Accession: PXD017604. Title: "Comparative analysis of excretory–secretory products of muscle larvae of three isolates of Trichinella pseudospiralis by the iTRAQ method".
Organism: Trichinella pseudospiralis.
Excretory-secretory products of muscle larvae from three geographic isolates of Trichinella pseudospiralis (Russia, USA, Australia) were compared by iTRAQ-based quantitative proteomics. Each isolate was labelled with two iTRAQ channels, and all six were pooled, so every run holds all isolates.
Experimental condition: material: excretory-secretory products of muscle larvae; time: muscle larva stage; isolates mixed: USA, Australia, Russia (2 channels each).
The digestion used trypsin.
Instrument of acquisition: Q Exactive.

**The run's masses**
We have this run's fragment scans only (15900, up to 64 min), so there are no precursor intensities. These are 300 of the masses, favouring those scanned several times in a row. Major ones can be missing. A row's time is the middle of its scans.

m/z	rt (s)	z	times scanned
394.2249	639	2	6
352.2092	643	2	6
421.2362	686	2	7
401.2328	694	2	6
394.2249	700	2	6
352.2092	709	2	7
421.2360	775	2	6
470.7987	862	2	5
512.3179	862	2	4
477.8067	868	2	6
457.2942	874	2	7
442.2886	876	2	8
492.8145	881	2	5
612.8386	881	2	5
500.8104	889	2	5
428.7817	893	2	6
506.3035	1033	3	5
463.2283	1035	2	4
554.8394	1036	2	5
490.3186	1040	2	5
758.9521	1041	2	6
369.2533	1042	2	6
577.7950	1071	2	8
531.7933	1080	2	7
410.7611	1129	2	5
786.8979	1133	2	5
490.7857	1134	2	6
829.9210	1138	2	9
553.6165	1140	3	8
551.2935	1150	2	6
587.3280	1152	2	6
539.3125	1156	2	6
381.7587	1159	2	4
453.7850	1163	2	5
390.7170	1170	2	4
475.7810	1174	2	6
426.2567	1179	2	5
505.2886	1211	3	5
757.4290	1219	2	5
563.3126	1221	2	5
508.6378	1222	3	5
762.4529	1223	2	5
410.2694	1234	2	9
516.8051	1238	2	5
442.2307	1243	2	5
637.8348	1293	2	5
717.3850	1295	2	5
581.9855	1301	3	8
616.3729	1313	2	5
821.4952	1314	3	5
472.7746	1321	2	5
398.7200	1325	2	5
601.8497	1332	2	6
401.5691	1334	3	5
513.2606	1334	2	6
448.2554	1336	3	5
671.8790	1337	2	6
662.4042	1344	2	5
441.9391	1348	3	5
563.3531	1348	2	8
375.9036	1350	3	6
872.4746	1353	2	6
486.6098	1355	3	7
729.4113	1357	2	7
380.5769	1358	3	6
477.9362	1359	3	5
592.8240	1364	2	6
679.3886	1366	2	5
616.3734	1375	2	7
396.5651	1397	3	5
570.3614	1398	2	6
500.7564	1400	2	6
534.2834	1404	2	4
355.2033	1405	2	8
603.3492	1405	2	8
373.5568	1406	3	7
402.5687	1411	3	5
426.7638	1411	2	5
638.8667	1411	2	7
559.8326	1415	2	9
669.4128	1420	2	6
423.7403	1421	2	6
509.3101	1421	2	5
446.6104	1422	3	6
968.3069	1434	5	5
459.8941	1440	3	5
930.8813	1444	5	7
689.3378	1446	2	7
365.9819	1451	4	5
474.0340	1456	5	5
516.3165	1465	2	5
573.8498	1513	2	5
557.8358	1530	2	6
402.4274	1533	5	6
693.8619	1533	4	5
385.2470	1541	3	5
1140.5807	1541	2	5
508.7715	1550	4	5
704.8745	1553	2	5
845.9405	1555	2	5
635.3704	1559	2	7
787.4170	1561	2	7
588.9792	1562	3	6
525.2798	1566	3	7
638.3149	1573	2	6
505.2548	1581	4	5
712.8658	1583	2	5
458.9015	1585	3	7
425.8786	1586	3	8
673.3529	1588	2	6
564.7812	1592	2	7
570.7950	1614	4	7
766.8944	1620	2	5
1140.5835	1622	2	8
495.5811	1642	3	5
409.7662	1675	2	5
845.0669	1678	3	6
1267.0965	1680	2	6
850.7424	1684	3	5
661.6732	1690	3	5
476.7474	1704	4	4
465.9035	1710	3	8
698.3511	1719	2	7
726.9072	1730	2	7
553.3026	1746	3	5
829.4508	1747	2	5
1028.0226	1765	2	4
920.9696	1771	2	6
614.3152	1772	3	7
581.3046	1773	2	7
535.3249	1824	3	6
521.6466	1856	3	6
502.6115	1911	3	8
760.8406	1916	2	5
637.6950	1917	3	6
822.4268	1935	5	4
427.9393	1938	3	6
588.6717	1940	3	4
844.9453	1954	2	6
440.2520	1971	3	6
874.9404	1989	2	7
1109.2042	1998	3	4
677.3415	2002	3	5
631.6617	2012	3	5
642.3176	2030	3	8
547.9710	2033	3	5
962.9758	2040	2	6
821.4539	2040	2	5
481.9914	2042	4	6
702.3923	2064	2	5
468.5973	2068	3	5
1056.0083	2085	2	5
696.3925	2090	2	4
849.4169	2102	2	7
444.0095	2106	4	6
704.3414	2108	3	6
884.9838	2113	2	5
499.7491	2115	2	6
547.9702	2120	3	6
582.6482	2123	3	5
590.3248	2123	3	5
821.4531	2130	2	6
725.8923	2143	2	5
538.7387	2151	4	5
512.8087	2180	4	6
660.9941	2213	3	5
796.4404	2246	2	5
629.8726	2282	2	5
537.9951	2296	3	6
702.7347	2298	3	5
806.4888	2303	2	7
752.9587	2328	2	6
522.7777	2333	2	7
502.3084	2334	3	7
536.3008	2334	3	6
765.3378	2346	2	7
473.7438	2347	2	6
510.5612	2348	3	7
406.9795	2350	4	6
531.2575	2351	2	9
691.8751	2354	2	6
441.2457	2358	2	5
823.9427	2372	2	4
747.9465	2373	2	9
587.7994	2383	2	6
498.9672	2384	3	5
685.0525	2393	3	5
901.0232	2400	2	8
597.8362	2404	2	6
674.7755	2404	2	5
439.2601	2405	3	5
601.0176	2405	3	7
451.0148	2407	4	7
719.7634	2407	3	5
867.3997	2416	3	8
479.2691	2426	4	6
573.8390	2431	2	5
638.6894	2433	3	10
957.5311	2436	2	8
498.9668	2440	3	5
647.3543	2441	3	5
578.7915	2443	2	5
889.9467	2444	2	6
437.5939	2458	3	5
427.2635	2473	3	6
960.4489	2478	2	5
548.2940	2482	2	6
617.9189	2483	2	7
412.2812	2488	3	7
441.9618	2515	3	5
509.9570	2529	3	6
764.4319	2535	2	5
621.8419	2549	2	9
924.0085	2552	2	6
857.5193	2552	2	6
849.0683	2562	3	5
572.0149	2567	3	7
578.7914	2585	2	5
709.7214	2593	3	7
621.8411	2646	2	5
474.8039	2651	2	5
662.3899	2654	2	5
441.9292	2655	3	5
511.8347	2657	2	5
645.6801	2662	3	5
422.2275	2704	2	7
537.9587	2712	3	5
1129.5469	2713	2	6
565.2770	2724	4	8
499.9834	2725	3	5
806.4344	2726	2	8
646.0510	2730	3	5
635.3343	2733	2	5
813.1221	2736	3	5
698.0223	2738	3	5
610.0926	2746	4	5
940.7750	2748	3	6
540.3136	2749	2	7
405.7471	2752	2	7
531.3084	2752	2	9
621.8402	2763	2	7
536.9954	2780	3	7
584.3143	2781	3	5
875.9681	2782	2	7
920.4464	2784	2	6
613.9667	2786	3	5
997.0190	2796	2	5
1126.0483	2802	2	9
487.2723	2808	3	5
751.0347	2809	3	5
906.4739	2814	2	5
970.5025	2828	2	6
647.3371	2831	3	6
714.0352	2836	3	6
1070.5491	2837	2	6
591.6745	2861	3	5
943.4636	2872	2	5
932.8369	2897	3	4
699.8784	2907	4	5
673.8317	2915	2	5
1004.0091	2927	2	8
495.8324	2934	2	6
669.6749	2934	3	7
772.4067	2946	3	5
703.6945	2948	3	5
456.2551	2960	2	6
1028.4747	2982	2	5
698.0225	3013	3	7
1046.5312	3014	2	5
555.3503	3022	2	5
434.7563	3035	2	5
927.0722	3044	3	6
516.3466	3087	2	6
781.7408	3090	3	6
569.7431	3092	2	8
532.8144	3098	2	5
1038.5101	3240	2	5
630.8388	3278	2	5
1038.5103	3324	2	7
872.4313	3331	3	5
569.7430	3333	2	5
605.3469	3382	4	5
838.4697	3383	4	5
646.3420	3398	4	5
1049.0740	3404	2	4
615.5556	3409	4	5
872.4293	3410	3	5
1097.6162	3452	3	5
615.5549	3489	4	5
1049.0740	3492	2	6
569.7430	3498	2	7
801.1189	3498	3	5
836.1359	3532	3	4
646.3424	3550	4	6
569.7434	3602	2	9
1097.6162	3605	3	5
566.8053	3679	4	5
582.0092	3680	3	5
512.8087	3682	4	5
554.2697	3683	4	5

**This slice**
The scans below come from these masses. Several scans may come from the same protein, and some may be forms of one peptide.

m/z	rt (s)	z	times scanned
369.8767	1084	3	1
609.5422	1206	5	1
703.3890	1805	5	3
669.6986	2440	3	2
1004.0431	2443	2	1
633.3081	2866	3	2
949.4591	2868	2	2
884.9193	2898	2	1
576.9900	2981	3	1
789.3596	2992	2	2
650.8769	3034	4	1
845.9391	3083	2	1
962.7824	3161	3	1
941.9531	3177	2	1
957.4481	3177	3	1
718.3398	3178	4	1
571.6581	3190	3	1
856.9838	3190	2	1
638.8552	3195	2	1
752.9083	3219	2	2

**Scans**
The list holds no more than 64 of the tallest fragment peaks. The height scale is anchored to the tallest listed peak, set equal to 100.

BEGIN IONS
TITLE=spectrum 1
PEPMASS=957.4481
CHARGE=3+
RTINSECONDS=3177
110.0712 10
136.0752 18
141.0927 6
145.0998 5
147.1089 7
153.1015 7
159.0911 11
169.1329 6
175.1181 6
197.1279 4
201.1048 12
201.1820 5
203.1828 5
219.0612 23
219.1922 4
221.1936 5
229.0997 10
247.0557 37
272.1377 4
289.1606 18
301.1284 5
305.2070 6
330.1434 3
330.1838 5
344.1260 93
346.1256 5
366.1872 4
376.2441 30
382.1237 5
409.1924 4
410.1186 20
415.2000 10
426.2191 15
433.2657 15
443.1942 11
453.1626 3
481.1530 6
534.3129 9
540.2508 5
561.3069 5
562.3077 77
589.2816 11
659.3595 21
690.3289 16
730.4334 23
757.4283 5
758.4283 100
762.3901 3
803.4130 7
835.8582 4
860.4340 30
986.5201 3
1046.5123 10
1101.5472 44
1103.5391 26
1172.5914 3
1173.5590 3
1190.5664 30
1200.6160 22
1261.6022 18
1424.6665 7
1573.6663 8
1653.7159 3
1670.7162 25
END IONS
Explained peaks:
175.1181,y1
289.1606,y3
426.2191,y4
589.2816,y5
690.3289,y6
803.4130,y7
860.4340,y8
1046.5123,y9
1103.5391,y10
1190.5664,y11
1261.6022,y12
1424.6665,y13
1573.6663,y14
1670.7162,y15
835.8582,y15^2
376.2441,b1
433.2657,b2
562.3077,b3
659.3595,b4
758.4283,b5
986.5201,b7
1101.5472,b8
1200.6160,b9
272.1377,y3-17
409.1924,y4-17
534.3129,a3
730.4334,a5
169.1329,int. PV-28
197.1279,int. PV
201.1048,int. PM-28
219.0612,int. PC(mmts)-28
229.0997,int. PM
247.0557,int. PC(mmts)
301.1284,int. YH
344.1260,int. PMD
346.1256,int. VPC(mmts)
410.1186,int. PC(mmts)Y
443.1942,int. VPMD
481.1530,int. PC(mmts)YA
110.0712,H immonium
136.0752,Y immonium
159.0911,W immonium
Proposed peptides:
- (itraq8)-AGEPVPMDVPC(mmts)YASGWGLTYHGGR	99%
Protein: Chymotrypsin-like elastase family member 1 (CELA1, A0A0V1KF50)

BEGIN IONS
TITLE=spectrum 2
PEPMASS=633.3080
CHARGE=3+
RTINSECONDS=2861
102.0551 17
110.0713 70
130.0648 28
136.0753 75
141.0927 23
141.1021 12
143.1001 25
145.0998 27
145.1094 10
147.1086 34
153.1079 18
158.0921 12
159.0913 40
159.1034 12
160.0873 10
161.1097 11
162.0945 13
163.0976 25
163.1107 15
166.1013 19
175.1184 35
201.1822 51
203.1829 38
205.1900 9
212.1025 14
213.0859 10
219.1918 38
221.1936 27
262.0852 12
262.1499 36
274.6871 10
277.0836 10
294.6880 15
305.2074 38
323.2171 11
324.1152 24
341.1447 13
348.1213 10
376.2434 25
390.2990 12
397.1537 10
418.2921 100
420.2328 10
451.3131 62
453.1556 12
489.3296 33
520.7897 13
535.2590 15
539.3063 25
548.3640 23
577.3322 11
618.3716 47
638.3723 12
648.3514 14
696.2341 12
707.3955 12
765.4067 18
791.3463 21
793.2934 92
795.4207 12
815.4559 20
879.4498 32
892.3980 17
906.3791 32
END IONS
Explained peaks:
175.1184,y1
324.1152,y2
453.1556,y3
696.2341,y5
793.2934,y6
397.1537,y6^2
906.3791,y7
418.2921,b1
489.3296,b2
618.3716,b3
765.4067,b4
879.4498,b5
158.0921,y1-17
815.4559,b5-64
390.2990,a1
341.1447,int. PNE
348.1213,int. AEM(ox)
102.0551,E immonium
Proposed peptides:
- (itraq8)-IAEM(ox)NILPNEEC(mmts)R	99%
Protein: Chymotrypsin-like elastase family member 1 (CELA1, A0A0V1KF50)

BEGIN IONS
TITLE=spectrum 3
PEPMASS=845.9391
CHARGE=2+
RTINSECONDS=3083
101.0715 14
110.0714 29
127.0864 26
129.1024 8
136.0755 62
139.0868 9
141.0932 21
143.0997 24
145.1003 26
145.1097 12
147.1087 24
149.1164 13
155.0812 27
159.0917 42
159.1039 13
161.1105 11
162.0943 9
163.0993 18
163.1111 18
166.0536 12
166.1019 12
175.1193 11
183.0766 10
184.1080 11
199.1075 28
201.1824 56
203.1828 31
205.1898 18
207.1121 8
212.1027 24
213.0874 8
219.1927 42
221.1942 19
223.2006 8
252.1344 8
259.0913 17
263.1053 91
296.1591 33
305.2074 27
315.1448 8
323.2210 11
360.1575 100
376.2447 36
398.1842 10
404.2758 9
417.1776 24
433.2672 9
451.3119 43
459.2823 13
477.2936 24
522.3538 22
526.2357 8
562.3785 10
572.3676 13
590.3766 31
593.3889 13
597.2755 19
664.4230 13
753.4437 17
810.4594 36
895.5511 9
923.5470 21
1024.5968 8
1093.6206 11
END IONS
Explained peaks:
166.0536,y1
263.1053,y2
360.1575,y3
417.1776,y4
376.2447,b1
477.2936,b2
590.3766,b3
753.4437,b4
810.4594,b5
923.5470,b6
1024.5968,b7
199.1075,y2-64
296.1591,y3-64
459.2823,b2-18
572.3676,b3-18
1093.6206,b8-18
562.3785,a3
895.5511,a6
252.1344,int. GPP
136.0755,Y immonium
Proposed peptides:
- (itraq8)-ATLYGITSYGPPM(ox)	99%
Protein: a variant or close relative of Chymotrypsin-like elastase family member 1 (CELA1, A0A0V1KF50)

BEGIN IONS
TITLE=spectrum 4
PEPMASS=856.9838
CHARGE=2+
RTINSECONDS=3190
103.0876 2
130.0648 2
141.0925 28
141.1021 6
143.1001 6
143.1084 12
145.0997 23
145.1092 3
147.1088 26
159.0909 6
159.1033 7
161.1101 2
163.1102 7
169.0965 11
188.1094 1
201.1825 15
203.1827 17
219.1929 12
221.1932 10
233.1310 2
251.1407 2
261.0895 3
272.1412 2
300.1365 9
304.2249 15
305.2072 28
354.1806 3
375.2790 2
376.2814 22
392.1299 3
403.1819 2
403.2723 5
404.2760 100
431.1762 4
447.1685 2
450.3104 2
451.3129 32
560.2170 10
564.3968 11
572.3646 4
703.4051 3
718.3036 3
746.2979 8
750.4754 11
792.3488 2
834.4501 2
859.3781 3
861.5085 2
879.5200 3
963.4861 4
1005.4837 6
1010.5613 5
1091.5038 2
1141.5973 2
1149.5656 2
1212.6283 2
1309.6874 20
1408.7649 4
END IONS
Explained peaks:
451.3129,y1
564.3968,y2
750.4754,y3
879.5200,y4
1010.5613,y5
1141.5973,y6
1212.6283,y7
1309.6874,y8
404.2760,b1
572.3646,b3
703.4051,b4
834.4501,b5
963.4861,b6
1149.5656,b7
861.5085,y4-18
376.2814,a1
141.1021,int. PA-28
169.0965,int. PA
261.0895,int. ME
300.1365,int. PAM
392.1299,int. MME
431.1762,int. PAMM
447.1685,int. MEW
560.2170,int. PAMME
746.2979,int. PAMMEW
159.0909,W immonium
305.2072,whole tag
Proposed peptides:
- (itraq8)-VPAMMEWIK(itraq8)	99%
Protein: Chymotrypsin-like elastase family member 1 (CELA1, A0A0V1KF50)

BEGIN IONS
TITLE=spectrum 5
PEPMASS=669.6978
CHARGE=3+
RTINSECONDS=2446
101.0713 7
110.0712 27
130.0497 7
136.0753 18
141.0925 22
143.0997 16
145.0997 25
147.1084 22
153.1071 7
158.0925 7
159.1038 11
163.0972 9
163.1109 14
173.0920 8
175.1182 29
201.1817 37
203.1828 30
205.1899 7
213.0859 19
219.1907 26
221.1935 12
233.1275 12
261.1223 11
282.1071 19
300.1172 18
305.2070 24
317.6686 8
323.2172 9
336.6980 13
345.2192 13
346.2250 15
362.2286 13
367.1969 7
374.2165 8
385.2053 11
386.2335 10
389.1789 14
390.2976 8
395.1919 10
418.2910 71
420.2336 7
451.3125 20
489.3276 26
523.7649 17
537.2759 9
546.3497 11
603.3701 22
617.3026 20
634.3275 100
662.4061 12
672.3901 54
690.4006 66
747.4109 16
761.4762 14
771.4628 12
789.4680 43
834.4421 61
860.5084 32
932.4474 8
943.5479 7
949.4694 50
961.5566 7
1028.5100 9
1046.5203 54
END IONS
Explained peaks:
175.1182,y1
374.2165,y3
537.2759,y4
634.3275,y5
317.6686,y5^2
747.4109,y6
834.4421,y7
949.4694,y8
1046.5203,y9
523.7649,y9^2
418.2910,b1
489.3276,b2
546.3497,b3
603.3701,b4
690.4006,b5
789.4680,b6
860.5084,b7
961.5566,b8
158.0925,y1-17
617.3026,y5-17
932.4474,y8-17
1028.5100,y9-18
672.3901,b5-18
771.4628,b6-18
943.5479,b8-18
390.2976,a1
662.4061,a5
761.4762,a6
173.0920,int. AT
213.0859,int. PN(deam)
233.1275,int. PY-28
261.1223,int. PY
282.1071,int. PN(deam)S-18
300.1172,int. PN(deam)S
389.1789,int. PYQ
101.0713,Q immonium
136.0753,Y immonium
Proposed peptides:
- (itraq8)-IAGGSVATPN(deam)SIPYQAR	99%
Protein: Chymotrypsin-like elastase family member 1 (CELA1, A0A0V1KF50)

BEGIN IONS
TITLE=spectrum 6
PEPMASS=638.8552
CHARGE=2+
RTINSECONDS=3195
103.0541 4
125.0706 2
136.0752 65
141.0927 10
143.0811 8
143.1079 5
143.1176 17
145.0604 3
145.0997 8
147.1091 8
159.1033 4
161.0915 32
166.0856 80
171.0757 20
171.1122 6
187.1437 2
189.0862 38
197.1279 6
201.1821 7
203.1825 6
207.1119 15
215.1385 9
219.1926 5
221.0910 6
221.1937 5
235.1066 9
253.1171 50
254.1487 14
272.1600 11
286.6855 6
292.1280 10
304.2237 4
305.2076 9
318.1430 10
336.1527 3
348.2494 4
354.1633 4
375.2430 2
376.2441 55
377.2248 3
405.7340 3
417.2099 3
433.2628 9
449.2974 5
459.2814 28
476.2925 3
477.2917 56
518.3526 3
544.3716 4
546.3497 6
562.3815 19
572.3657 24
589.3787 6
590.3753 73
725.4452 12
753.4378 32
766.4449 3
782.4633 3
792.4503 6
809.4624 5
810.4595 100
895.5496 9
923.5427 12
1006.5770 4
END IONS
Explained peaks:
166.0856,y1
253.1171,y2
354.1633,y3
376.2441,b1
477.2917,b2
590.3753,b3
753.4378,b4
810.4595,b5
923.5427,b6
235.1066,y2-18
336.1527,y3-18
459.2814,b2-18
572.3657,b3-18
792.4503,b5-18
1006.5770,b7-18
348.2494,a1
449.2974,a2
562.3815,a3
725.4452,a4
782.4633,a5
895.5496,a6
143.1176,int. GI-28
161.0915,int. TS-28
171.0757,int. TS-18
171.1122,int. GI
187.1437,int. TL-28
189.0862,int. TS
197.1279,int. TL-18
215.1385,int. TL
221.0910,int. YG
254.1487,int. GIT-18
272.1600,int. GIT
136.0752,Y immonium
305.2076,whole tag
Proposed peptides:
- (itraq8)-ATLYGITSF	99%
Protein: Chymotrypsin-like elastase family member 1 (CELA1, A0A0V1KF50)

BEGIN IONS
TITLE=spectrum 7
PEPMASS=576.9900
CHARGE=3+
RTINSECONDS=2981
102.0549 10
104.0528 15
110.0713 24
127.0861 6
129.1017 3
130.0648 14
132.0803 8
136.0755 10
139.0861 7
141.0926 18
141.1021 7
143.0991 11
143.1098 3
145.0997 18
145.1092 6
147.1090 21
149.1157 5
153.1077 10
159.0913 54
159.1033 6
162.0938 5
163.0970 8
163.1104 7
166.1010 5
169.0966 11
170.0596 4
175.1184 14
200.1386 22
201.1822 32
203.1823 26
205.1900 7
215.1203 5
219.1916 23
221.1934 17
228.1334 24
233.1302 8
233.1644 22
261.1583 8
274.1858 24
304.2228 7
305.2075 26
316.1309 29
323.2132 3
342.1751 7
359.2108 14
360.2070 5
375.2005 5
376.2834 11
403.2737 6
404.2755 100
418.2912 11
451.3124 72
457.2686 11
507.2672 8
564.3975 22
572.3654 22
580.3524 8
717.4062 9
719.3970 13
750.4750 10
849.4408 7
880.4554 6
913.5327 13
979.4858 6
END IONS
Against scan 4, the neutral mass is about 16.00 Da heavier. Recurring here: scan 4's b1, b3, y1, y2 and y3. Shifted by that mass: that scan's b4 to 719.3970, b6 to 979.4858.
Explained peaks:
451.3124,y1
564.3975,y2
750.4750,y3
404.2755,b1
572.3654,b3
719.3970,b4
979.4858,b6
274.1858,y2-17^2
376.2834,a1
316.1309,int. PAM(ox)
102.0549,E immonium
104.0528,M immonium
159.0913,W immonium
305.2075,whole tag
Proposed peptides:
- (itraq8)-VPAM(ox)MEWIK(itraq8)	98%
Protein: Chymotrypsin-like elastase family member 1 (CELA1, A0A0V1KF50)

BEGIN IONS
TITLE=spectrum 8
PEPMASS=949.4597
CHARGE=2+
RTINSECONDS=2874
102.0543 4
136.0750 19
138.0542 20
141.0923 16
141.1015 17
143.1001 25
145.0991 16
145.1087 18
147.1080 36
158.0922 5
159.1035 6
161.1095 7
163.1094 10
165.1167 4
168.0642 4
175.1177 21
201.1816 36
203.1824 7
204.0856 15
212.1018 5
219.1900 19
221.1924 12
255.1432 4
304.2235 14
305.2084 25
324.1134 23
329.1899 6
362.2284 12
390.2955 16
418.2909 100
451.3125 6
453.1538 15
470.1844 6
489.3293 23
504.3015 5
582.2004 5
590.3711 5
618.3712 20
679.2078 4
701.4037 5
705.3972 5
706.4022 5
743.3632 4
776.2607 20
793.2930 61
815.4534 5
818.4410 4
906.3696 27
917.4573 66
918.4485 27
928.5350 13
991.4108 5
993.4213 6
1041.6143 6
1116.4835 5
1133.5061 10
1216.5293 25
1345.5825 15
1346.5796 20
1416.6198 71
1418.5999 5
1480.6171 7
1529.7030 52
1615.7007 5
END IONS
Same neutral mass as scan 2, in a different charge state and at about the same time. Recurring here: scan 2's b1, b2, b3, y1, y2, y3, y6 and y7.
Explained peaks:
175.1177,y1
324.1134,y2
453.1538,y3
582.2004,y4
793.2930,y6
906.3696,y7
1133.5061,y9
1480.6171,y12
418.2909,b1
489.3293,b2
618.3712,b3
158.0922,y1-17
679.2078,y5-17
776.2607,y6-17
1116.4835,y9-17
1216.5293,y10-64
1345.5825,y11-64
1416.6198,y12-64
701.4037,b4-64
815.4534,b5-64
928.5350,b6-64
1041.6143,b7-64
390.2955,a1
590.3711,a3
917.4573,precursor-64^2
470.1844,int. PNEE
102.0543,E immonium
305.2084,whole tag
1346.5796,y11-64+i
Proposed peptides:
- (itraq8)-IAEM(ox)NILPNEEC(mmts)R	99%
Protein: Chymotrypsin-like elastase family member 1 (CELA1, A0A0V1KF50)

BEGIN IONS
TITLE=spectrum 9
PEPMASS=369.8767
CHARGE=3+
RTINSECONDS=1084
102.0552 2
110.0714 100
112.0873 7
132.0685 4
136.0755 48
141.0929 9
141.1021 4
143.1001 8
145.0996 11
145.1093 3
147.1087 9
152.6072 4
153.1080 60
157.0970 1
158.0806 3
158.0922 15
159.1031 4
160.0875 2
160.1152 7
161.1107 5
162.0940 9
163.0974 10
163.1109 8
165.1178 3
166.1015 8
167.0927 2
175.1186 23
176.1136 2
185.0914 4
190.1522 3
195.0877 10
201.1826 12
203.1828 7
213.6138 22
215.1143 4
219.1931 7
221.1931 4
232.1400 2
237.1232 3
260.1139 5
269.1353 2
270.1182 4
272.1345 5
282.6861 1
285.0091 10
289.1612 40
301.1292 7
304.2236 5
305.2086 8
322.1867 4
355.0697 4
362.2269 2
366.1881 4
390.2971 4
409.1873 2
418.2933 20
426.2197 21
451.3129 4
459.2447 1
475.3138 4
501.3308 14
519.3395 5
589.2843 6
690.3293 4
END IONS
Compared with scan 1, the neutral mass is about 1762.71 Da lighter. Recurring here: that scan's y1, y3, y4, y5 and y6.
Explained peaks:
175.1186,y1
232.1400,y2
289.1612,y3
426.2197,y4
213.6138,y4^2
589.2843,y5
690.3293,y6
418.2933,b1
519.3395,b2
158.0922,y1-17
215.1143,y2-17
272.1345,y3-17
501.3308,b2-18
390.2971,a1
167.0927,int. HG-28
195.0877,int. HG
301.1292,int. YH
110.0714,H immonium
112.0873,R-17 immonium
136.0755,Y immonium
Proposed peptides:
- (itraq8)-LTYHGGR	99%
Protein: Chymotrypsin-like elastase family member 1 (CELA1, A0A0V1KF50)

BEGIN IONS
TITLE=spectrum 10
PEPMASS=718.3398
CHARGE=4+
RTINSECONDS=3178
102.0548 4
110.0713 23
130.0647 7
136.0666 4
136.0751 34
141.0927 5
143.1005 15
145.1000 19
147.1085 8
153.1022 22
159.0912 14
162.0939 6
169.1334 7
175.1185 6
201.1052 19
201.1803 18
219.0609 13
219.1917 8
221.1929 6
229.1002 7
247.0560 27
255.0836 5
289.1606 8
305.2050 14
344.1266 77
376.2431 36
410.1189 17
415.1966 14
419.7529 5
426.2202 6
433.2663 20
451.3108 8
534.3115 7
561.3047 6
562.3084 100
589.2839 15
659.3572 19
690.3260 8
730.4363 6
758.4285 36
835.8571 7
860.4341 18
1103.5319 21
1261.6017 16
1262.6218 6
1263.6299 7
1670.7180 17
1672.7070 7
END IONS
Same neutral mass as scan 1, in a different charge state and at about the same time. Shared peaks include scan 1's y4, y5, y6, y8, y10, y12, y15 and y15^2.
Explained peaks:
175.1185,y1
289.1606,y3
426.2202,y4
589.2839,y5
690.3260,y6
860.4341,y8
1103.5319,y10
1261.6017,y12
1670.7180,y15
835.8571,y15^2
376.2431,b1
433.2663,b2
562.3084,b3
659.3572,b4
758.4285,b5
534.3115,a3
730.4363,a5
201.1052,int. PM-28
219.0609,int. PC(mmts)-28
229.1002,int. PM
247.0560,int. PC(mmts)
344.1266,int. PMD
410.1189,int. PC(mmts)Y
102.0548,E immonium
110.0713,H immonium
136.0751,Y immonium
159.0912,W immonium
Proposed peptides:
- (itraq8)-AGEPVPMDVPC(mmts)YASGWGLTYHGGR	99%
Protein: Chymotrypsin-like elastase family member 1 (CELA1, A0A0V1KF50)

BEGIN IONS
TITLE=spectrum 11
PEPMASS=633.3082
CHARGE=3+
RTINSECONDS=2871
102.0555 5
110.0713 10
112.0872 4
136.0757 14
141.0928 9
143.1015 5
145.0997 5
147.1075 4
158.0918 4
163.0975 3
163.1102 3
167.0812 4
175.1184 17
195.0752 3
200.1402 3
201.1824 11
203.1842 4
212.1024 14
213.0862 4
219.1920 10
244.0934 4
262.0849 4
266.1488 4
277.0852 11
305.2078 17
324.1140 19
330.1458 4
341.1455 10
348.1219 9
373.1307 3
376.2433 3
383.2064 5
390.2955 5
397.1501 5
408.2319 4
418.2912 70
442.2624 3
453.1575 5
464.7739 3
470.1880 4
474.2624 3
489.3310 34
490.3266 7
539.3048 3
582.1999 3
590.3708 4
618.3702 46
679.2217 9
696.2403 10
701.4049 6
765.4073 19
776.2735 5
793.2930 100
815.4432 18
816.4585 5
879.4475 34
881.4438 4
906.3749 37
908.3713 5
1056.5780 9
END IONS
The same precursor as scan 2 and at about the same time. Recurring here: that scan's b5, y1, y2, y3, y5, y6, y6^2 and y7.
Explained peaks:
175.1184,y1
324.1140,y2
453.1575,y3
582.1999,y4
696.2403,y5
793.2930,y6
397.1501,y6^2
906.3749,y7
418.2912,b1
489.3310,b2
618.3702,b3
765.4073,b4
879.4475,b5
158.0918,y1-17
776.2735,y6-17
701.4049,b4-64
390.2955,a1
212.1024,int. PN
244.0934,int. NE
262.0849,int. M(ox)N
277.0852,int. EM(ox)
341.1455,int. PNE
348.1219,int. AEM(ox)
373.1307,int. NEE
470.1880,int. PNEE
102.0555,E immonium
112.0872,R-17 immonium
Proposed peptides:
- (itraq8)-IAEM(ox)NILPNEEC(mmts)R	99%
Protein: Chymotrypsin-like elastase family member 1 (CELA1, A0A0V1KF50)

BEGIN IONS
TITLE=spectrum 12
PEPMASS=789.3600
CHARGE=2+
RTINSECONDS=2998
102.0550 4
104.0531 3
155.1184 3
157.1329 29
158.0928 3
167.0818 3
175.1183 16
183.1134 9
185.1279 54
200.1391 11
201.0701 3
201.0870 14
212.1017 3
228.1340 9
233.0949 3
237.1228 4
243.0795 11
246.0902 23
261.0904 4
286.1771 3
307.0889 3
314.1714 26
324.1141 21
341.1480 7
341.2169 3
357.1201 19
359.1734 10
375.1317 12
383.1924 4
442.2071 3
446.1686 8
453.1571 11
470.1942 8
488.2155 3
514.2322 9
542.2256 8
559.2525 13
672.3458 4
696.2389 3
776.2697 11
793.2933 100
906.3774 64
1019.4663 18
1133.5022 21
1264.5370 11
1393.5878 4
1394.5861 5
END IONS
Compared with scan 2, this peptide measures about 320.20 Da lighter. Recurring here: that scan's y1, y2, y3, y5, y6 and y7. Shifted by that mass: that scan's b5 to 559.2525.
Explained peaks:
175.1183,y1
324.1141,y2
453.1571,y3
696.2389,y5
793.2933,y6
906.3774,y7
1019.4663,y8
1133.5022,y9
1264.5370,y10
1393.5878,y11
185.1279,b2
314.1714,b3
559.2525,b5
158.0928,y1-17
307.0889,y2-17
776.2697,y6-17
542.2256,b5-17
157.1329,a2
286.1771,a3
200.1391,int. NI-28
201.0870,int. AE
212.1017,int. PN
228.1340,int. NI
233.0949,int. EM-28
243.0795,int. EM-18
246.0902,int. MN
261.0904,int. EM
341.2169,int. NIL
357.1201,int. EMN-18
359.1734,int. MNI
375.1317,int. EMN
446.1686,int. AEMN
488.2155,int. EMNI
102.0550,E immonium
104.0531,M immonium
1394.5861,y11+i
Proposed peptides:
- IAEMNILPNEEC(mmts)R	99%
Protein: Chymotrypsin-like elastase family member 1 (CELA1, A0A0V1KF50)

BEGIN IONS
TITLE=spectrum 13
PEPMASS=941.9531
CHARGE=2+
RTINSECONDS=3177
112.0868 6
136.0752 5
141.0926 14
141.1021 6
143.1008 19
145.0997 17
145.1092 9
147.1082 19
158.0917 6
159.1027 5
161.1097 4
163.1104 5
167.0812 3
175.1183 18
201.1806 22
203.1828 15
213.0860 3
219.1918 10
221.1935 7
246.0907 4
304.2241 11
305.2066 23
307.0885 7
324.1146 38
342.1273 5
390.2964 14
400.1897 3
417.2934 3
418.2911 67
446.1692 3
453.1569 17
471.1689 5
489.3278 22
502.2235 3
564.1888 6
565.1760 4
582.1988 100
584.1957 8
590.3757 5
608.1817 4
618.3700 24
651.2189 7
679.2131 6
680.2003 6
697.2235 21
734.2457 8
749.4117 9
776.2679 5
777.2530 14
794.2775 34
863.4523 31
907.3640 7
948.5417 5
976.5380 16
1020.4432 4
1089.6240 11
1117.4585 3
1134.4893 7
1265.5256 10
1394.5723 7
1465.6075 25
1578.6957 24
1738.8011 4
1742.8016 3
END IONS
Compared with scan 12, the neutral mass is about 305.19 Da heavier. The peaks in common include that scan's y1, y2 and y3.
Explained peaks:
175.1183,y1
324.1146,y2
453.1569,y3
582.1988,y4
697.2235,y5
794.2775,y6
907.3640,y7
1020.4432,y8
1134.4893,y9
1265.5256,y10
1394.5723,y11
1465.6075,y12
418.2911,b1
489.3278,b2
618.3700,b3
749.4117,b4
863.4523,b5
976.5380,b6
1089.6240,b7
158.0917,y1-17
307.0885,y2-17
564.1888,y4-18
565.1760,y4-17
679.2131,y5-18
680.2003,y5-17
776.2679,y6-18
777.2530,y6-17
1117.4585,y9-17
390.2964,a1
590.3757,a3
948.5417,a6
213.0860,int. PN(deam)
246.0907,int. MN
342.1273,int. PN(deam)E
446.1692,int. AEMN
471.1689,int. PN(deam)EE
112.0868,R-17 immonium
Proposed peptides:
- (itraq8)-IAEMNILPN(deam)EEC(mmts)R	99%
Protein: Chymotrypsin-like elastase family member 1 (CELA1, A0A0V1KF50)

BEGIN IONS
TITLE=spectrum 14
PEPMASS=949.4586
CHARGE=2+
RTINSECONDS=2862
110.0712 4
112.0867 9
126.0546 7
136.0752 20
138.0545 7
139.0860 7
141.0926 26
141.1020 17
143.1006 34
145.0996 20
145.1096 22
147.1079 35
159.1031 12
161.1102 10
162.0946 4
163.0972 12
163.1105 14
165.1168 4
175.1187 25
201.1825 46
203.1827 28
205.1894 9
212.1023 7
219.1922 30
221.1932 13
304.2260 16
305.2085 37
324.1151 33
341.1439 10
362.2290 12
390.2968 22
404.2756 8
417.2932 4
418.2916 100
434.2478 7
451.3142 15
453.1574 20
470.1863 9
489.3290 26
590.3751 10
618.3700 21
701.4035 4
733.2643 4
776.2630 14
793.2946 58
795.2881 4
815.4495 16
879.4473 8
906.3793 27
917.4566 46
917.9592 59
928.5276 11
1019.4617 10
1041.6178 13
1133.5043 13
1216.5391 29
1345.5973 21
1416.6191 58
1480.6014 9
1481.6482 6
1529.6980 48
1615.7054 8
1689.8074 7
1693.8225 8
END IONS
The same neutral mass as scan 11, in a different charge state and at about the same time. Recurring here: that scan's b2, b3, b5, y1, y2, y3, y6 and y7.
Explained peaks:
175.1187,y1
324.1151,y2
453.1574,y3
793.2946,y6
906.3793,y7
1019.4617,y8
1133.5043,y9
418.2916,b1
489.3290,b2
618.3700,b3
879.4473,b5
776.2630,y6-17
1216.5391,y10-64
1416.6191,y12-64
815.4495,b5-64
1041.6178,b7-64
390.2968,a1
590.3751,a3
917.4566,precursor-64^2
341.1439,int. PNE
470.1863,int. PNEE
112.0867,R-17 immonium
917.9592,precursor-64^2+i
Proposed peptides:
- (itraq8)-IAEM(ox)NILPNEEC(mmts)R	99%
Protein: Chymotrypsin-like elastase family member 1 (CELA1, A0A0V1KF50)

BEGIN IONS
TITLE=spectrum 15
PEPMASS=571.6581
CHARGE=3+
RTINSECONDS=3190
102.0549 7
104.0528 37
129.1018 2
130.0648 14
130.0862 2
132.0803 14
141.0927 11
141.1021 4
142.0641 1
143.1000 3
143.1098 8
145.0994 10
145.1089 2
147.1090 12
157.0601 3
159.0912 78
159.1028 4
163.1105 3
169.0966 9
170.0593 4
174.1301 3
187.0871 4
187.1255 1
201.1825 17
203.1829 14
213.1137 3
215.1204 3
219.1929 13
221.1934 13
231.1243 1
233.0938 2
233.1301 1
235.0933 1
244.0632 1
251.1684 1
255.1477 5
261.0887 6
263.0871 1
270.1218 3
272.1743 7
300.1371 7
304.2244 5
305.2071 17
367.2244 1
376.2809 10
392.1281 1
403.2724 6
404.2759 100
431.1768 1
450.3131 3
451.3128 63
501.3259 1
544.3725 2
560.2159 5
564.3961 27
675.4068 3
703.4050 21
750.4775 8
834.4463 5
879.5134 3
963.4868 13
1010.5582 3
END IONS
The same neutral mass as scan 4, in a different charge state and at about the same time. The peaks in common include that scan's b4, b5, b6, y1, y2, y3, y4 and y5.
Explained peaks:
451.3128,y1
564.3961,y2
750.4775,y3
879.5134,y4
1010.5582,y5
404.2759,b1
501.3259,b2
703.4050,b4
834.4463,b5
963.4868,b6
367.2244,y3-17^2
376.2809,a1
544.3725,a3
675.4068,a4
141.1021,int. PA-28
169.0966,int. PA
233.0938,int. ME-28
235.0933,int. MM-28
261.0887,int. ME
263.0871,int. MM
300.1371,int. PAM
392.1281,int. MME
431.1768,int. PAMM
560.2159,int. PAMME
102.0549,E immonium
104.0528,M immonium
159.0912,W immonium
305.2071,whole tag
Proposed peptides:
- (itraq8)-VPAMMEWIK(itraq8)	99%
Protein: Chymotrypsin-like elastase family member 1 (CELA1, A0A0V1KF50)

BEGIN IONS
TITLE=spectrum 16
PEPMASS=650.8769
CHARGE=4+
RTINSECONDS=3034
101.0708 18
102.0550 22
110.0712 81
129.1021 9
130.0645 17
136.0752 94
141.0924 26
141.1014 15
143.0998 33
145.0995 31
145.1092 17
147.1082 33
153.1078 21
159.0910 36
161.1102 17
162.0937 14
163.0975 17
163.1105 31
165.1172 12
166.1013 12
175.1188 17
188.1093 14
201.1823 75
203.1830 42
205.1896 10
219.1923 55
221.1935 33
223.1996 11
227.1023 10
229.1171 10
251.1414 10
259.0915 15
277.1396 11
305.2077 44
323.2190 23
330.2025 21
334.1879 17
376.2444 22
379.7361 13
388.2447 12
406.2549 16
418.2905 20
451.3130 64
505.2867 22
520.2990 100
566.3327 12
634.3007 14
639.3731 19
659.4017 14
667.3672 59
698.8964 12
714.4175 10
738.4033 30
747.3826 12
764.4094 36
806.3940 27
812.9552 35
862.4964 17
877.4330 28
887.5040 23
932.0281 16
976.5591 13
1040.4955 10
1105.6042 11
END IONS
Explained peaks:
764.4094,y7
976.5591,y9
1105.6042,y10
932.0281,y14^2
406.2549,b1
520.2990,b2
667.3672,b3
738.4033,b4
698.8964,b7^2
812.9552,b9^2
862.4964,b10^2
634.3007,y6-17
747.3826,y7-17
639.3731,a3
659.4017,int. PEK(itraq8)
887.5040,int. PEK(itraq8)VE
102.0550,E immonium
110.0712,H immonium
305.2077,whole tag
Proposed peptides:
- (itraq8)-TNFAPEK(itraq8)VEVILGAHRPN	99%
Protein: Chymotrypsin-like elastase family member 1 (CELA1, A0A0V1KF50)

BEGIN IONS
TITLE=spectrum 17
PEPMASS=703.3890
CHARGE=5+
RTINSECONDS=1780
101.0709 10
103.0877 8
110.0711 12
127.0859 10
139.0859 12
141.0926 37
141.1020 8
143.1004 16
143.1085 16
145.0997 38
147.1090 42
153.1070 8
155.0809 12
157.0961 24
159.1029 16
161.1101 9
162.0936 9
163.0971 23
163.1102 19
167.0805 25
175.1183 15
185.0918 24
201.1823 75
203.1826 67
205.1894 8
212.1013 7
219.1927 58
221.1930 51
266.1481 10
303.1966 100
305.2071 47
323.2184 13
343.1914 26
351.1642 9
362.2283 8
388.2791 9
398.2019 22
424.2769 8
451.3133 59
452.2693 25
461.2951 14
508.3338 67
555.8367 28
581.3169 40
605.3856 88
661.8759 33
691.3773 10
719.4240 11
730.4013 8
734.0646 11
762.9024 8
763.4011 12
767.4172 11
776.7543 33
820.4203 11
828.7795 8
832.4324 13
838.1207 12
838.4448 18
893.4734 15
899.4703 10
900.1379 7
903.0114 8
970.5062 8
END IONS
Explained peaks:
451.3133,y1
508.3338,y2
605.3856,y3
303.1966,y3^2
719.4240,y4
581.3169,b2
555.8367,b4^2
661.8759,b6^2
424.2769,a1
398.2019,int. PSVN
101.0709,Q immonium
305.2071,whole tag
Proposed peptides:
- (itraq8)-FEPK(itraq8)PN(deam)SNDK(itraq8)QQPSPSVNPGK(itraq8)	70%
- (itraq8)-FEPK(itraq8)PNSN(deam)DK(itraq8)QQPSPSVNPGK(itraq8)	5%
- another sequence or form	25%
Protein: Chymotrypsin-like elastase family member 1 (CELA1, A0A0V1KF50), if the peptide is right

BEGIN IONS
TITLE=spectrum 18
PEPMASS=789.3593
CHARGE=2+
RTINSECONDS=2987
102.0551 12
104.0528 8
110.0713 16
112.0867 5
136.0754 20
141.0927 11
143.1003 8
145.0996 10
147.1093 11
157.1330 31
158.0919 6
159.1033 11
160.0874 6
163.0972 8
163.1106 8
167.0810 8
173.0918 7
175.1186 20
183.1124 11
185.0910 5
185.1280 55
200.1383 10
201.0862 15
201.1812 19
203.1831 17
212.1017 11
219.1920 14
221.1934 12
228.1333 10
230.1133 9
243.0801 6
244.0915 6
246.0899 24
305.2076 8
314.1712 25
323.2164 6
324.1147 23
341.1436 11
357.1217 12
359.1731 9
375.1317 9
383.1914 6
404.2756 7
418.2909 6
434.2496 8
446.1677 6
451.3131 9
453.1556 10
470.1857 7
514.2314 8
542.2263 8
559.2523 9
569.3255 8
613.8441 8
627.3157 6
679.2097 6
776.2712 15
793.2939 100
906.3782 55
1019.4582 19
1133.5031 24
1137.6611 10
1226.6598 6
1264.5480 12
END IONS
The same precursor as scan 12 and at about the same time. Shared peaks include that scan's y1, y2, y3, y6, y7, y8, y9 and y10.
Explained peaks:
175.1186,y1
324.1147,y2
453.1556,y3
793.2939,y6
906.3782,y7
1019.4582,y8
1133.5031,y9
1264.5480,y10
185.1280,b2
314.1712,b3
559.2523,b5
158.0919,y1-17
679.2097,y5-17
776.2712,y6-17
542.2263,b5-17
157.1330,a2
173.0918,int. AE-28
200.1383,int. NI-28
201.0862,int. AE
212.1017,int. PN
228.1333,int. NI
244.0915,int. NE
246.0899,int. MN
341.1436,int. PNE
357.1217,int. EMN-18
359.1731,int. MNI
375.1317,int. EMN
446.1677,int. AEMN
470.1857,int. PNEE
102.0551,E immonium
104.0528,M immonium
112.0867,R-17 immonium
Proposed peptides:
- IAEMNILPNEEC(mmts)R	99%
Protein: Chymotrypsin-like elastase family member 1 (CELA1, A0A0V1KF50)

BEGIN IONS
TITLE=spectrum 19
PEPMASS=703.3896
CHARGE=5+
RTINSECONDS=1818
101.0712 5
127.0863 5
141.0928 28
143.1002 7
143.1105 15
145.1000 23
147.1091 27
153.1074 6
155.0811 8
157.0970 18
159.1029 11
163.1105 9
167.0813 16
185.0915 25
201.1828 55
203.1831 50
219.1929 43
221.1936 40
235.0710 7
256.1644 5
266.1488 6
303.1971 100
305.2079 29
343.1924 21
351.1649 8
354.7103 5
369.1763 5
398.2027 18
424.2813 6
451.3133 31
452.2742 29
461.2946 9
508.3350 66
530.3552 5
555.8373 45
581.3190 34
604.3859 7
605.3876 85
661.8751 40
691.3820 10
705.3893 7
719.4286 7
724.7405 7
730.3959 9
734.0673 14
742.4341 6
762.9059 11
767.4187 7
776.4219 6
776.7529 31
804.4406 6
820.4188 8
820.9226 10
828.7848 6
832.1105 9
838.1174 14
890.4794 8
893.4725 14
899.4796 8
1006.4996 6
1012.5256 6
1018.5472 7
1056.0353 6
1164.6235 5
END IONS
Explained peaks:
451.3133,y1
508.3350,y2
605.3876,y3
303.1971,y3^2
719.4286,y4
452.2742,b1
581.3190,b2
555.8373,b4^2
661.8751,b6^2
705.3893,b7^2
776.4219,b12^3
424.2813,a1
369.1763,int. PSPS
398.2027,int. PSVN
742.4341,int. PK(itraq8)PN(deam)
804.4406,int. DK(itraq8)QQ
101.0712,Q immonium
305.2079,whole tag
Proposed peptides:
- (itraq8)-FEPK(itraq8)PN(deam)SNDK(itraq8)QQPSPSVNPGK(itraq8)	95%
Protein: Chymotrypsin-like elastase family member 1 (CELA1, A0A0V1KF50)

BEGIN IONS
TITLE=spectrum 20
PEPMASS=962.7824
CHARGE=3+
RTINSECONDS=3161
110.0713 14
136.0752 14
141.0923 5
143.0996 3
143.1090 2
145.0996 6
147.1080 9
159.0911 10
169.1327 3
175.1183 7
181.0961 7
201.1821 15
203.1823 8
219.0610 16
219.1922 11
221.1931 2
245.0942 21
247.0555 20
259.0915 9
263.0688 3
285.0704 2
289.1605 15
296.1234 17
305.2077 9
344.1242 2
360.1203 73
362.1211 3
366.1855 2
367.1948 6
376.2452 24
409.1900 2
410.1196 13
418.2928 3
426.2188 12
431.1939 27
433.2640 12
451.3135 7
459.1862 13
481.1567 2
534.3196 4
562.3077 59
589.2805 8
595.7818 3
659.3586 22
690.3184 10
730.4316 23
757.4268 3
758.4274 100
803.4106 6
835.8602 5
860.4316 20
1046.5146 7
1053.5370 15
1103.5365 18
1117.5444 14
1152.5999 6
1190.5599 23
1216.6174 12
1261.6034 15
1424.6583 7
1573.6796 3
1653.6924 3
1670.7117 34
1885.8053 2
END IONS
Relative to scan 10, the neutral mass is about 16.00 Da heavier. Recurring here: scan 10's y4, y5, y6, y8, y10, y12, y15 and y15^2.
Explained peaks:
175.1183,y1
289.1605,y3
426.2188,y4
589.2805,y5
690.3184,y6
803.4106,y7
860.4316,y8
1046.5146,y9
1103.5365,y10
1190.5599,y11
595.7818,y11^2
1261.6034,y12
1424.6583,y13
1573.6796,y14
1670.7117,y15
835.8602,y15^2
376.2452,b1
433.2640,b2
562.3077,b3
659.3586,b4
758.4274,b5
1117.5444,b8
1216.6174,b9
409.1900,y4-17
1653.6924,y15-17
534.3196,a3
730.4316,a5
219.0610,int. PC(mmts)-28
245.0942,int. PM(ox)
247.0555,int. PC(mmts)
263.0688,int. M(ox)D
360.1203,int. PM(ox)D
410.1196,int. PC(mmts)Y
459.1862,int. VPM(ox)D
481.1567,int. PC(mmts)YA
110.0713,H immonium
136.0752,Y immonium
159.0911,W immonium
Proposed peptides:
- (itraq8)-AGEPVPM(ox)DVPC(mmts)YASGWGLTYHGGR	98%
Protein: Chymotrypsin-like elastase family member 1 (CELA1, A0A0V1KF50)

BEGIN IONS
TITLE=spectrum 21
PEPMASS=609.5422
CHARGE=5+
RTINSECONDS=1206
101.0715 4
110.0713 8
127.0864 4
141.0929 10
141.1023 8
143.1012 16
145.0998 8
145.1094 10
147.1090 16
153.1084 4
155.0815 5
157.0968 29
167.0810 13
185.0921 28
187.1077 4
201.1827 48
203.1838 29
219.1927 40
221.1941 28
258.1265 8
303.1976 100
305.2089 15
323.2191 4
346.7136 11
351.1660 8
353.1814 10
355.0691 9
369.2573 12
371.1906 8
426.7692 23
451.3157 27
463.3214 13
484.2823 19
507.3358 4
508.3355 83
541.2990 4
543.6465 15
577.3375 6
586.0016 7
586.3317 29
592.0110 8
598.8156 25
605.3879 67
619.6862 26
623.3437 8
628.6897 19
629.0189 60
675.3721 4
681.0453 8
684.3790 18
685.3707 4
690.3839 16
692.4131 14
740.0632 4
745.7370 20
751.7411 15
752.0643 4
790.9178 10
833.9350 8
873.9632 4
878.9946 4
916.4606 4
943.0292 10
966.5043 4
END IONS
Explained peaks:
451.3157,y1
508.3355,y2
605.3879,y3
303.1976,y3^2
692.4131,y4
346.7136,y4^2
369.2573,b1^2
426.7692,b2^2
484.2823,b3^2
541.2990,b4^2
598.8156,b5^2
543.6465,b6^3
878.9946,b7^2
586.3317,b7^3
943.0292,b8^2
629.0189,b8^3
690.3839,b10^3
751.7411,b12^3
127.0864,int. PG-28
155.0815,int. PG
157.0968,int. PS-28
167.0810,int. PS-18
185.0921,int. PS
187.1077,int. SV
371.1906,int. SPSV
101.0715,Q immonium
305.2089,whole tag
Proposed peptides:
- (itraq8)-K(itraq8)DDNDK(itraq8)QQPSPSVSPGK(itraq8)	98%
Protein: a variant or close relative of Chymotrypsin-like elastase family member 1 (CELA1, A0A0V1KF50)

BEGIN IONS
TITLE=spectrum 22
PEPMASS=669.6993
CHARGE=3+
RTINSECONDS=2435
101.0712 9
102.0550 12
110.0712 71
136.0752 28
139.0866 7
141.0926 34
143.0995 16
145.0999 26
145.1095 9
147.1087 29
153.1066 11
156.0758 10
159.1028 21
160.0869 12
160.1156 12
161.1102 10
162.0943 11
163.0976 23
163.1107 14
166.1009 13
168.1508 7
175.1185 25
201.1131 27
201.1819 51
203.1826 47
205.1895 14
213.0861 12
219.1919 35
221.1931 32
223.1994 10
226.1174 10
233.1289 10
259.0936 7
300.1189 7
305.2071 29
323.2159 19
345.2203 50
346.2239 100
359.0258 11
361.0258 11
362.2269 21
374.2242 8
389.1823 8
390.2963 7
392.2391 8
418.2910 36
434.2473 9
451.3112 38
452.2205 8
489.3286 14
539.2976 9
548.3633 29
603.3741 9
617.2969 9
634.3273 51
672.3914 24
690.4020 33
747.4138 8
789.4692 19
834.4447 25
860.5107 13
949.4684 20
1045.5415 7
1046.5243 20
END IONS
The same precursor as scan 5 and at about the same time. Shared peaks include scan 5's b6, b7, y1, y5, y6, y7, y8 and y9.
Explained peaks:
175.1185,y1
634.3273,y5
747.4138,y6
834.4447,y7
949.4684,y8
1046.5243,y9
418.2910,b1
489.3286,b2
603.3741,b4
690.4020,b5
789.4692,b6
860.5107,b7
617.2969,y5-17
672.3914,b5-18
390.2963,a1
300.1189,int. PN(deam)S
389.1823,int. PYQ
101.0712,Q immonium
136.0752,Y immonium
Proposed peptides:
- (itraq8)-IAGGSVATPN(deam)SIPYQAR	90%
Protein: Chymotrypsin-like elastase family member 1 (CELA1, A0A0V1KF50)

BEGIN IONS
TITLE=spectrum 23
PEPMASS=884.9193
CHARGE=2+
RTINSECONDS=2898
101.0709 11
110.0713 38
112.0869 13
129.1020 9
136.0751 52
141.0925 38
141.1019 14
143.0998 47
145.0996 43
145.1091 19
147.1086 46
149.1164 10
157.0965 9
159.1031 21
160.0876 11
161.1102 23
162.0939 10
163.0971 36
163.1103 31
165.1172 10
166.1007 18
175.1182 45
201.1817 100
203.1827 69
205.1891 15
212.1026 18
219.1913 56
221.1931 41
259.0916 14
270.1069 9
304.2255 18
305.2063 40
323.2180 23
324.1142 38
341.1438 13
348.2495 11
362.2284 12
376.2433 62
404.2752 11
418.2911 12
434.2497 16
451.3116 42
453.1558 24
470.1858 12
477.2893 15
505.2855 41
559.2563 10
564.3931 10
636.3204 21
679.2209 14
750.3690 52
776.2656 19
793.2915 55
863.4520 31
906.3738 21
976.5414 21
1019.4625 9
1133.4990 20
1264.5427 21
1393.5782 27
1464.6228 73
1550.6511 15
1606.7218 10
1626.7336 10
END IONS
Relative to scan 12, the neutral mass is about 191.12 Da heavier. The peaks in common include scan 12's y2, y3, y6, y7, y8, y9, y10 and y11. Shifted by that mass: that scan's b2 to 376.2433 (b1 here), b3 to 505.2855 (b2 here), b5 to 750.3690 (b4 here).
Explained peaks:
175.1182,y1
324.1142,y2
453.1558,y3
793.2915,y6
906.3738,y7
1019.4625,y8
1133.4990,y9
1264.5427,y10
1393.5782,y11
376.2433,b1
505.2855,b2
636.3204,b3
750.3690,b4
863.4520,b5
976.5414,b6
679.2209,y5-17
776.2656,y6-17
348.2495,a1
477.2893,a2
341.1438,int. PNE
470.1858,int. PNEE
112.0869,R-17 immonium
Proposed peptides:
- (itraq8)-AEMNILPNEEC(mmts)R	99%
Protein: Chymotrypsin-like elastase family member 1 (CELA1, A0A0V1KF50)

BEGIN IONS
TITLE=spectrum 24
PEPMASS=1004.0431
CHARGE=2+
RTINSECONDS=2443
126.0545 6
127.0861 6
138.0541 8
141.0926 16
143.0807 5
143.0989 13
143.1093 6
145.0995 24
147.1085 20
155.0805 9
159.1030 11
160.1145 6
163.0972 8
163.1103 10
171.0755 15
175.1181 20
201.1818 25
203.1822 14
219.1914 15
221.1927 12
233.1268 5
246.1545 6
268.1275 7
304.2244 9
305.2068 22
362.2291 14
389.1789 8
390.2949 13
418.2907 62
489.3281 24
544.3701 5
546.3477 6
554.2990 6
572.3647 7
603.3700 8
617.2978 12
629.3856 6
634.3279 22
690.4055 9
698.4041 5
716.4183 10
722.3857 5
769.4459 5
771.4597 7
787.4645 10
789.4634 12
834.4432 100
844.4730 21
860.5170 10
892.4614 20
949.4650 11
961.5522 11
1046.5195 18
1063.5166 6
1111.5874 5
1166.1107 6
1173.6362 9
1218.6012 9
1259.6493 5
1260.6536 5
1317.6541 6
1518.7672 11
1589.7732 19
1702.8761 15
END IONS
The same neutral mass as scan 5, at another charge and at about the same time. The peaks in common include scan 5's b6, b7, b8, y1, y5, y7, y8 and y9.
Explained peaks:
175.1181,y1
246.1545,y2
634.3279,y5
834.4432,y7
949.4650,y8
1046.5195,y9
1218.6012,y11
1317.6541,y12
1518.7672,y15
1589.7732,y16
418.2907,b1
489.3281,b2
546.3477,b3
603.3700,b4
690.4055,b5
789.4634,b6
860.5170,b7
961.5522,b8
1173.6362,b10
1260.6536,b11
617.2978,y5-17
771.4597,b6-18
390.2949,a1
389.1789,int. PYQ
Proposed peptides:
- (itraq8)-IAGGSVATPN(deam)SIPYQAR	99%
Protein: Chymotrypsin-like elastase family member 1 (CELA1, A0A0V1KF50)

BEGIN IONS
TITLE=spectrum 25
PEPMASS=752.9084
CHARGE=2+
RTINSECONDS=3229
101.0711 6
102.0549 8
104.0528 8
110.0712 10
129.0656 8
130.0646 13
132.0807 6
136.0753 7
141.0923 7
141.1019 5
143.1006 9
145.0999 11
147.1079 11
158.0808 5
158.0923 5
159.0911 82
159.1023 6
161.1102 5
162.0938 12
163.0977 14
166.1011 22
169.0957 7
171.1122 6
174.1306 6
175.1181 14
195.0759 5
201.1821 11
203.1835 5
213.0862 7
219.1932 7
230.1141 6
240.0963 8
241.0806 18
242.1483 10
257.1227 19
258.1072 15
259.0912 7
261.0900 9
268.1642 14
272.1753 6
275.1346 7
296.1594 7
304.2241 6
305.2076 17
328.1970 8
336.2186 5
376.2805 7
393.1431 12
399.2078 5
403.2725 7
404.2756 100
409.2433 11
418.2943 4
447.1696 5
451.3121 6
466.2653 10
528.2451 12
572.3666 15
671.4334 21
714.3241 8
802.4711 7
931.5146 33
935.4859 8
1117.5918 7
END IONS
Explained peaks:
275.1346,y2
404.2756,b1
572.3666,b3
671.4334,b4
802.4711,b5
931.5146,b6
1117.5918,b7
129.0656,y1-18
257.1227,y2-18
258.1072,y2-17
376.2805,a1
268.1642,int. PAV
528.2451,int. PAVME
714.3241,int. PAVMEW
101.0711,Q immonium
102.0549,E immonium
104.0528,M immonium
159.0911,W immonium
305.2076,whole tag
Proposed peptides:
- (itraq8)-VPAVMEWIQQ	99%
Protein: a variant or close relative of Chymotrypsin-like elastase family member 1 (CELA1, A0A0V1KF50)

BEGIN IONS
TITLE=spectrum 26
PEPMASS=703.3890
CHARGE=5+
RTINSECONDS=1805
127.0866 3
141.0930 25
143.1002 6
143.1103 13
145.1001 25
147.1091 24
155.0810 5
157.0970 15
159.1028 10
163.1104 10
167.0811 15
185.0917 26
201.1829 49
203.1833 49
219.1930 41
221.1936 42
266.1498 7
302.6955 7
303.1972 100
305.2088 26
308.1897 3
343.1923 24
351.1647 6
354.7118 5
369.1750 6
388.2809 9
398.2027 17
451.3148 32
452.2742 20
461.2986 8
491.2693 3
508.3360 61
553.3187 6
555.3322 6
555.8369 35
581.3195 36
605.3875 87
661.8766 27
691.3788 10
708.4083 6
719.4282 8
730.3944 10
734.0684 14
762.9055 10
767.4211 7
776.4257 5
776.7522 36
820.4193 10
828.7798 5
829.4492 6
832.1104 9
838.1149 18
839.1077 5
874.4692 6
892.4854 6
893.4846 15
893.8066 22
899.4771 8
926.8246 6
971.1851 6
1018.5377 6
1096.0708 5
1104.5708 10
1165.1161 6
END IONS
The same precursor as scan 19 and at about the same time. Shared peaks include that scan's b4^2, b6^2, b12^3, y1, y2, y3, y3^2 and y4.
Explained peaks:
451.3148,y1
508.3360,y2
605.3875,y3
303.1972,y3^2
719.4282,y4
452.2742,b1
581.3195,b2
555.8369,b4^2
661.8766,b6^2
776.4257,b12^3
553.3187,a2
369.1750,int. PSPS
398.2027,int. PSVN
305.2088,whole tag
Proposed peptides:
- (itraq8)-FEPK(itraq8)PN(deam)SNDK(itraq8)QQPSPSVNPGK(itraq8)	80%
- (itraq8)-FEPK(itraq8)PNSN(deam)DK(itraq8)QQPSPSVNPGK(itraq8)	5%
- another sequence or form	15%
Protein: Chymotrypsin-like elastase family member 1 (CELA1, A0A0V1KF50)

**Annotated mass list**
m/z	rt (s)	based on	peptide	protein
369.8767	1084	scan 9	(itraq8)-LTYHGGR	CELA1
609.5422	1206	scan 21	(itraq8)-K(itraq8)DDNDK(itraq8)QQPSPSVSPGK(itraq8)	a variant or close relative of CELA1
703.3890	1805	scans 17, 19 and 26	(itraq8)-FEPK(itraq8)PN(deam)SNDK(itraq8)QQPSPSVNPGK(itraq8)	CELA1
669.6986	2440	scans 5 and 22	(itraq8)-IAGGSVATPN(deam)SIPYQAR	CELA1
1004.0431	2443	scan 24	(itraq8)-IAGGSVATPN(deam)SIPYQAR	CELA1
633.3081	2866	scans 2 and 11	(itraq8)-IAEM(ox)NILPNEEC(mmts)R	CELA1
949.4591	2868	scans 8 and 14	(itraq8)-IAEM(ox)NILPNEEC(mmts)R	CELA1
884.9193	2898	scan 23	(itraq8)-AEMNILPNEEC(mmts)R	CELA1
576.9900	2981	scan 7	(itraq8)-VPAM(ox)MEWIK(itraq8)	CELA1
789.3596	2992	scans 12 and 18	IAEMNILPNEEC(mmts)R	CELA1
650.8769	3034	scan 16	(itraq8)-TNFAPEK(itraq8)VEVILGAHRPN	CELA1
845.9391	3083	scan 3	(itraq8)-ATLYGITSYGPPM(ox)	a variant or close relative of CELA1
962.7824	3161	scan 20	(itraq8)-AGEPVPM(ox)DVPC(mmts)YASGWGLTYHGGR	CELA1
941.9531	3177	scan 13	(itraq8)-IAEMNILPN(deam)EEC(mmts)R	CELA1
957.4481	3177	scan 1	(itraq8)-AGEPVPMDVPC(mmts)YASGWGLTYHGGR	CELA1
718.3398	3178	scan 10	(itraq8)-AGEPVPMDVPC(mmts)YASGWGLTYHGGR	CELA1
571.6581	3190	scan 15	(itraq8)-VPAMMEWIK(itraq8)	CELA1
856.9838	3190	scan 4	(itraq8)-VPAMMEWIK(itraq8)	CELA1
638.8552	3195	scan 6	(itraq8)-ATLYGITSF	CELA1
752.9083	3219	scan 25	(itraq8)-VPAVMEWIQQ	a variant or close relative of CELA1

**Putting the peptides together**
- Scans 1, 2, 3, 4, 5, 6, 7, 8, 9, 10, 11, 12, 13, 14, 15, 16, 18, 19, 20, 21, 22, 23, 24, 25 and 26: 12 peptides of Chymotrypsin-like elastase family member 1 (CELA1, A0A0V1KF50) or of its close relatives. Scan 17 may belong here too.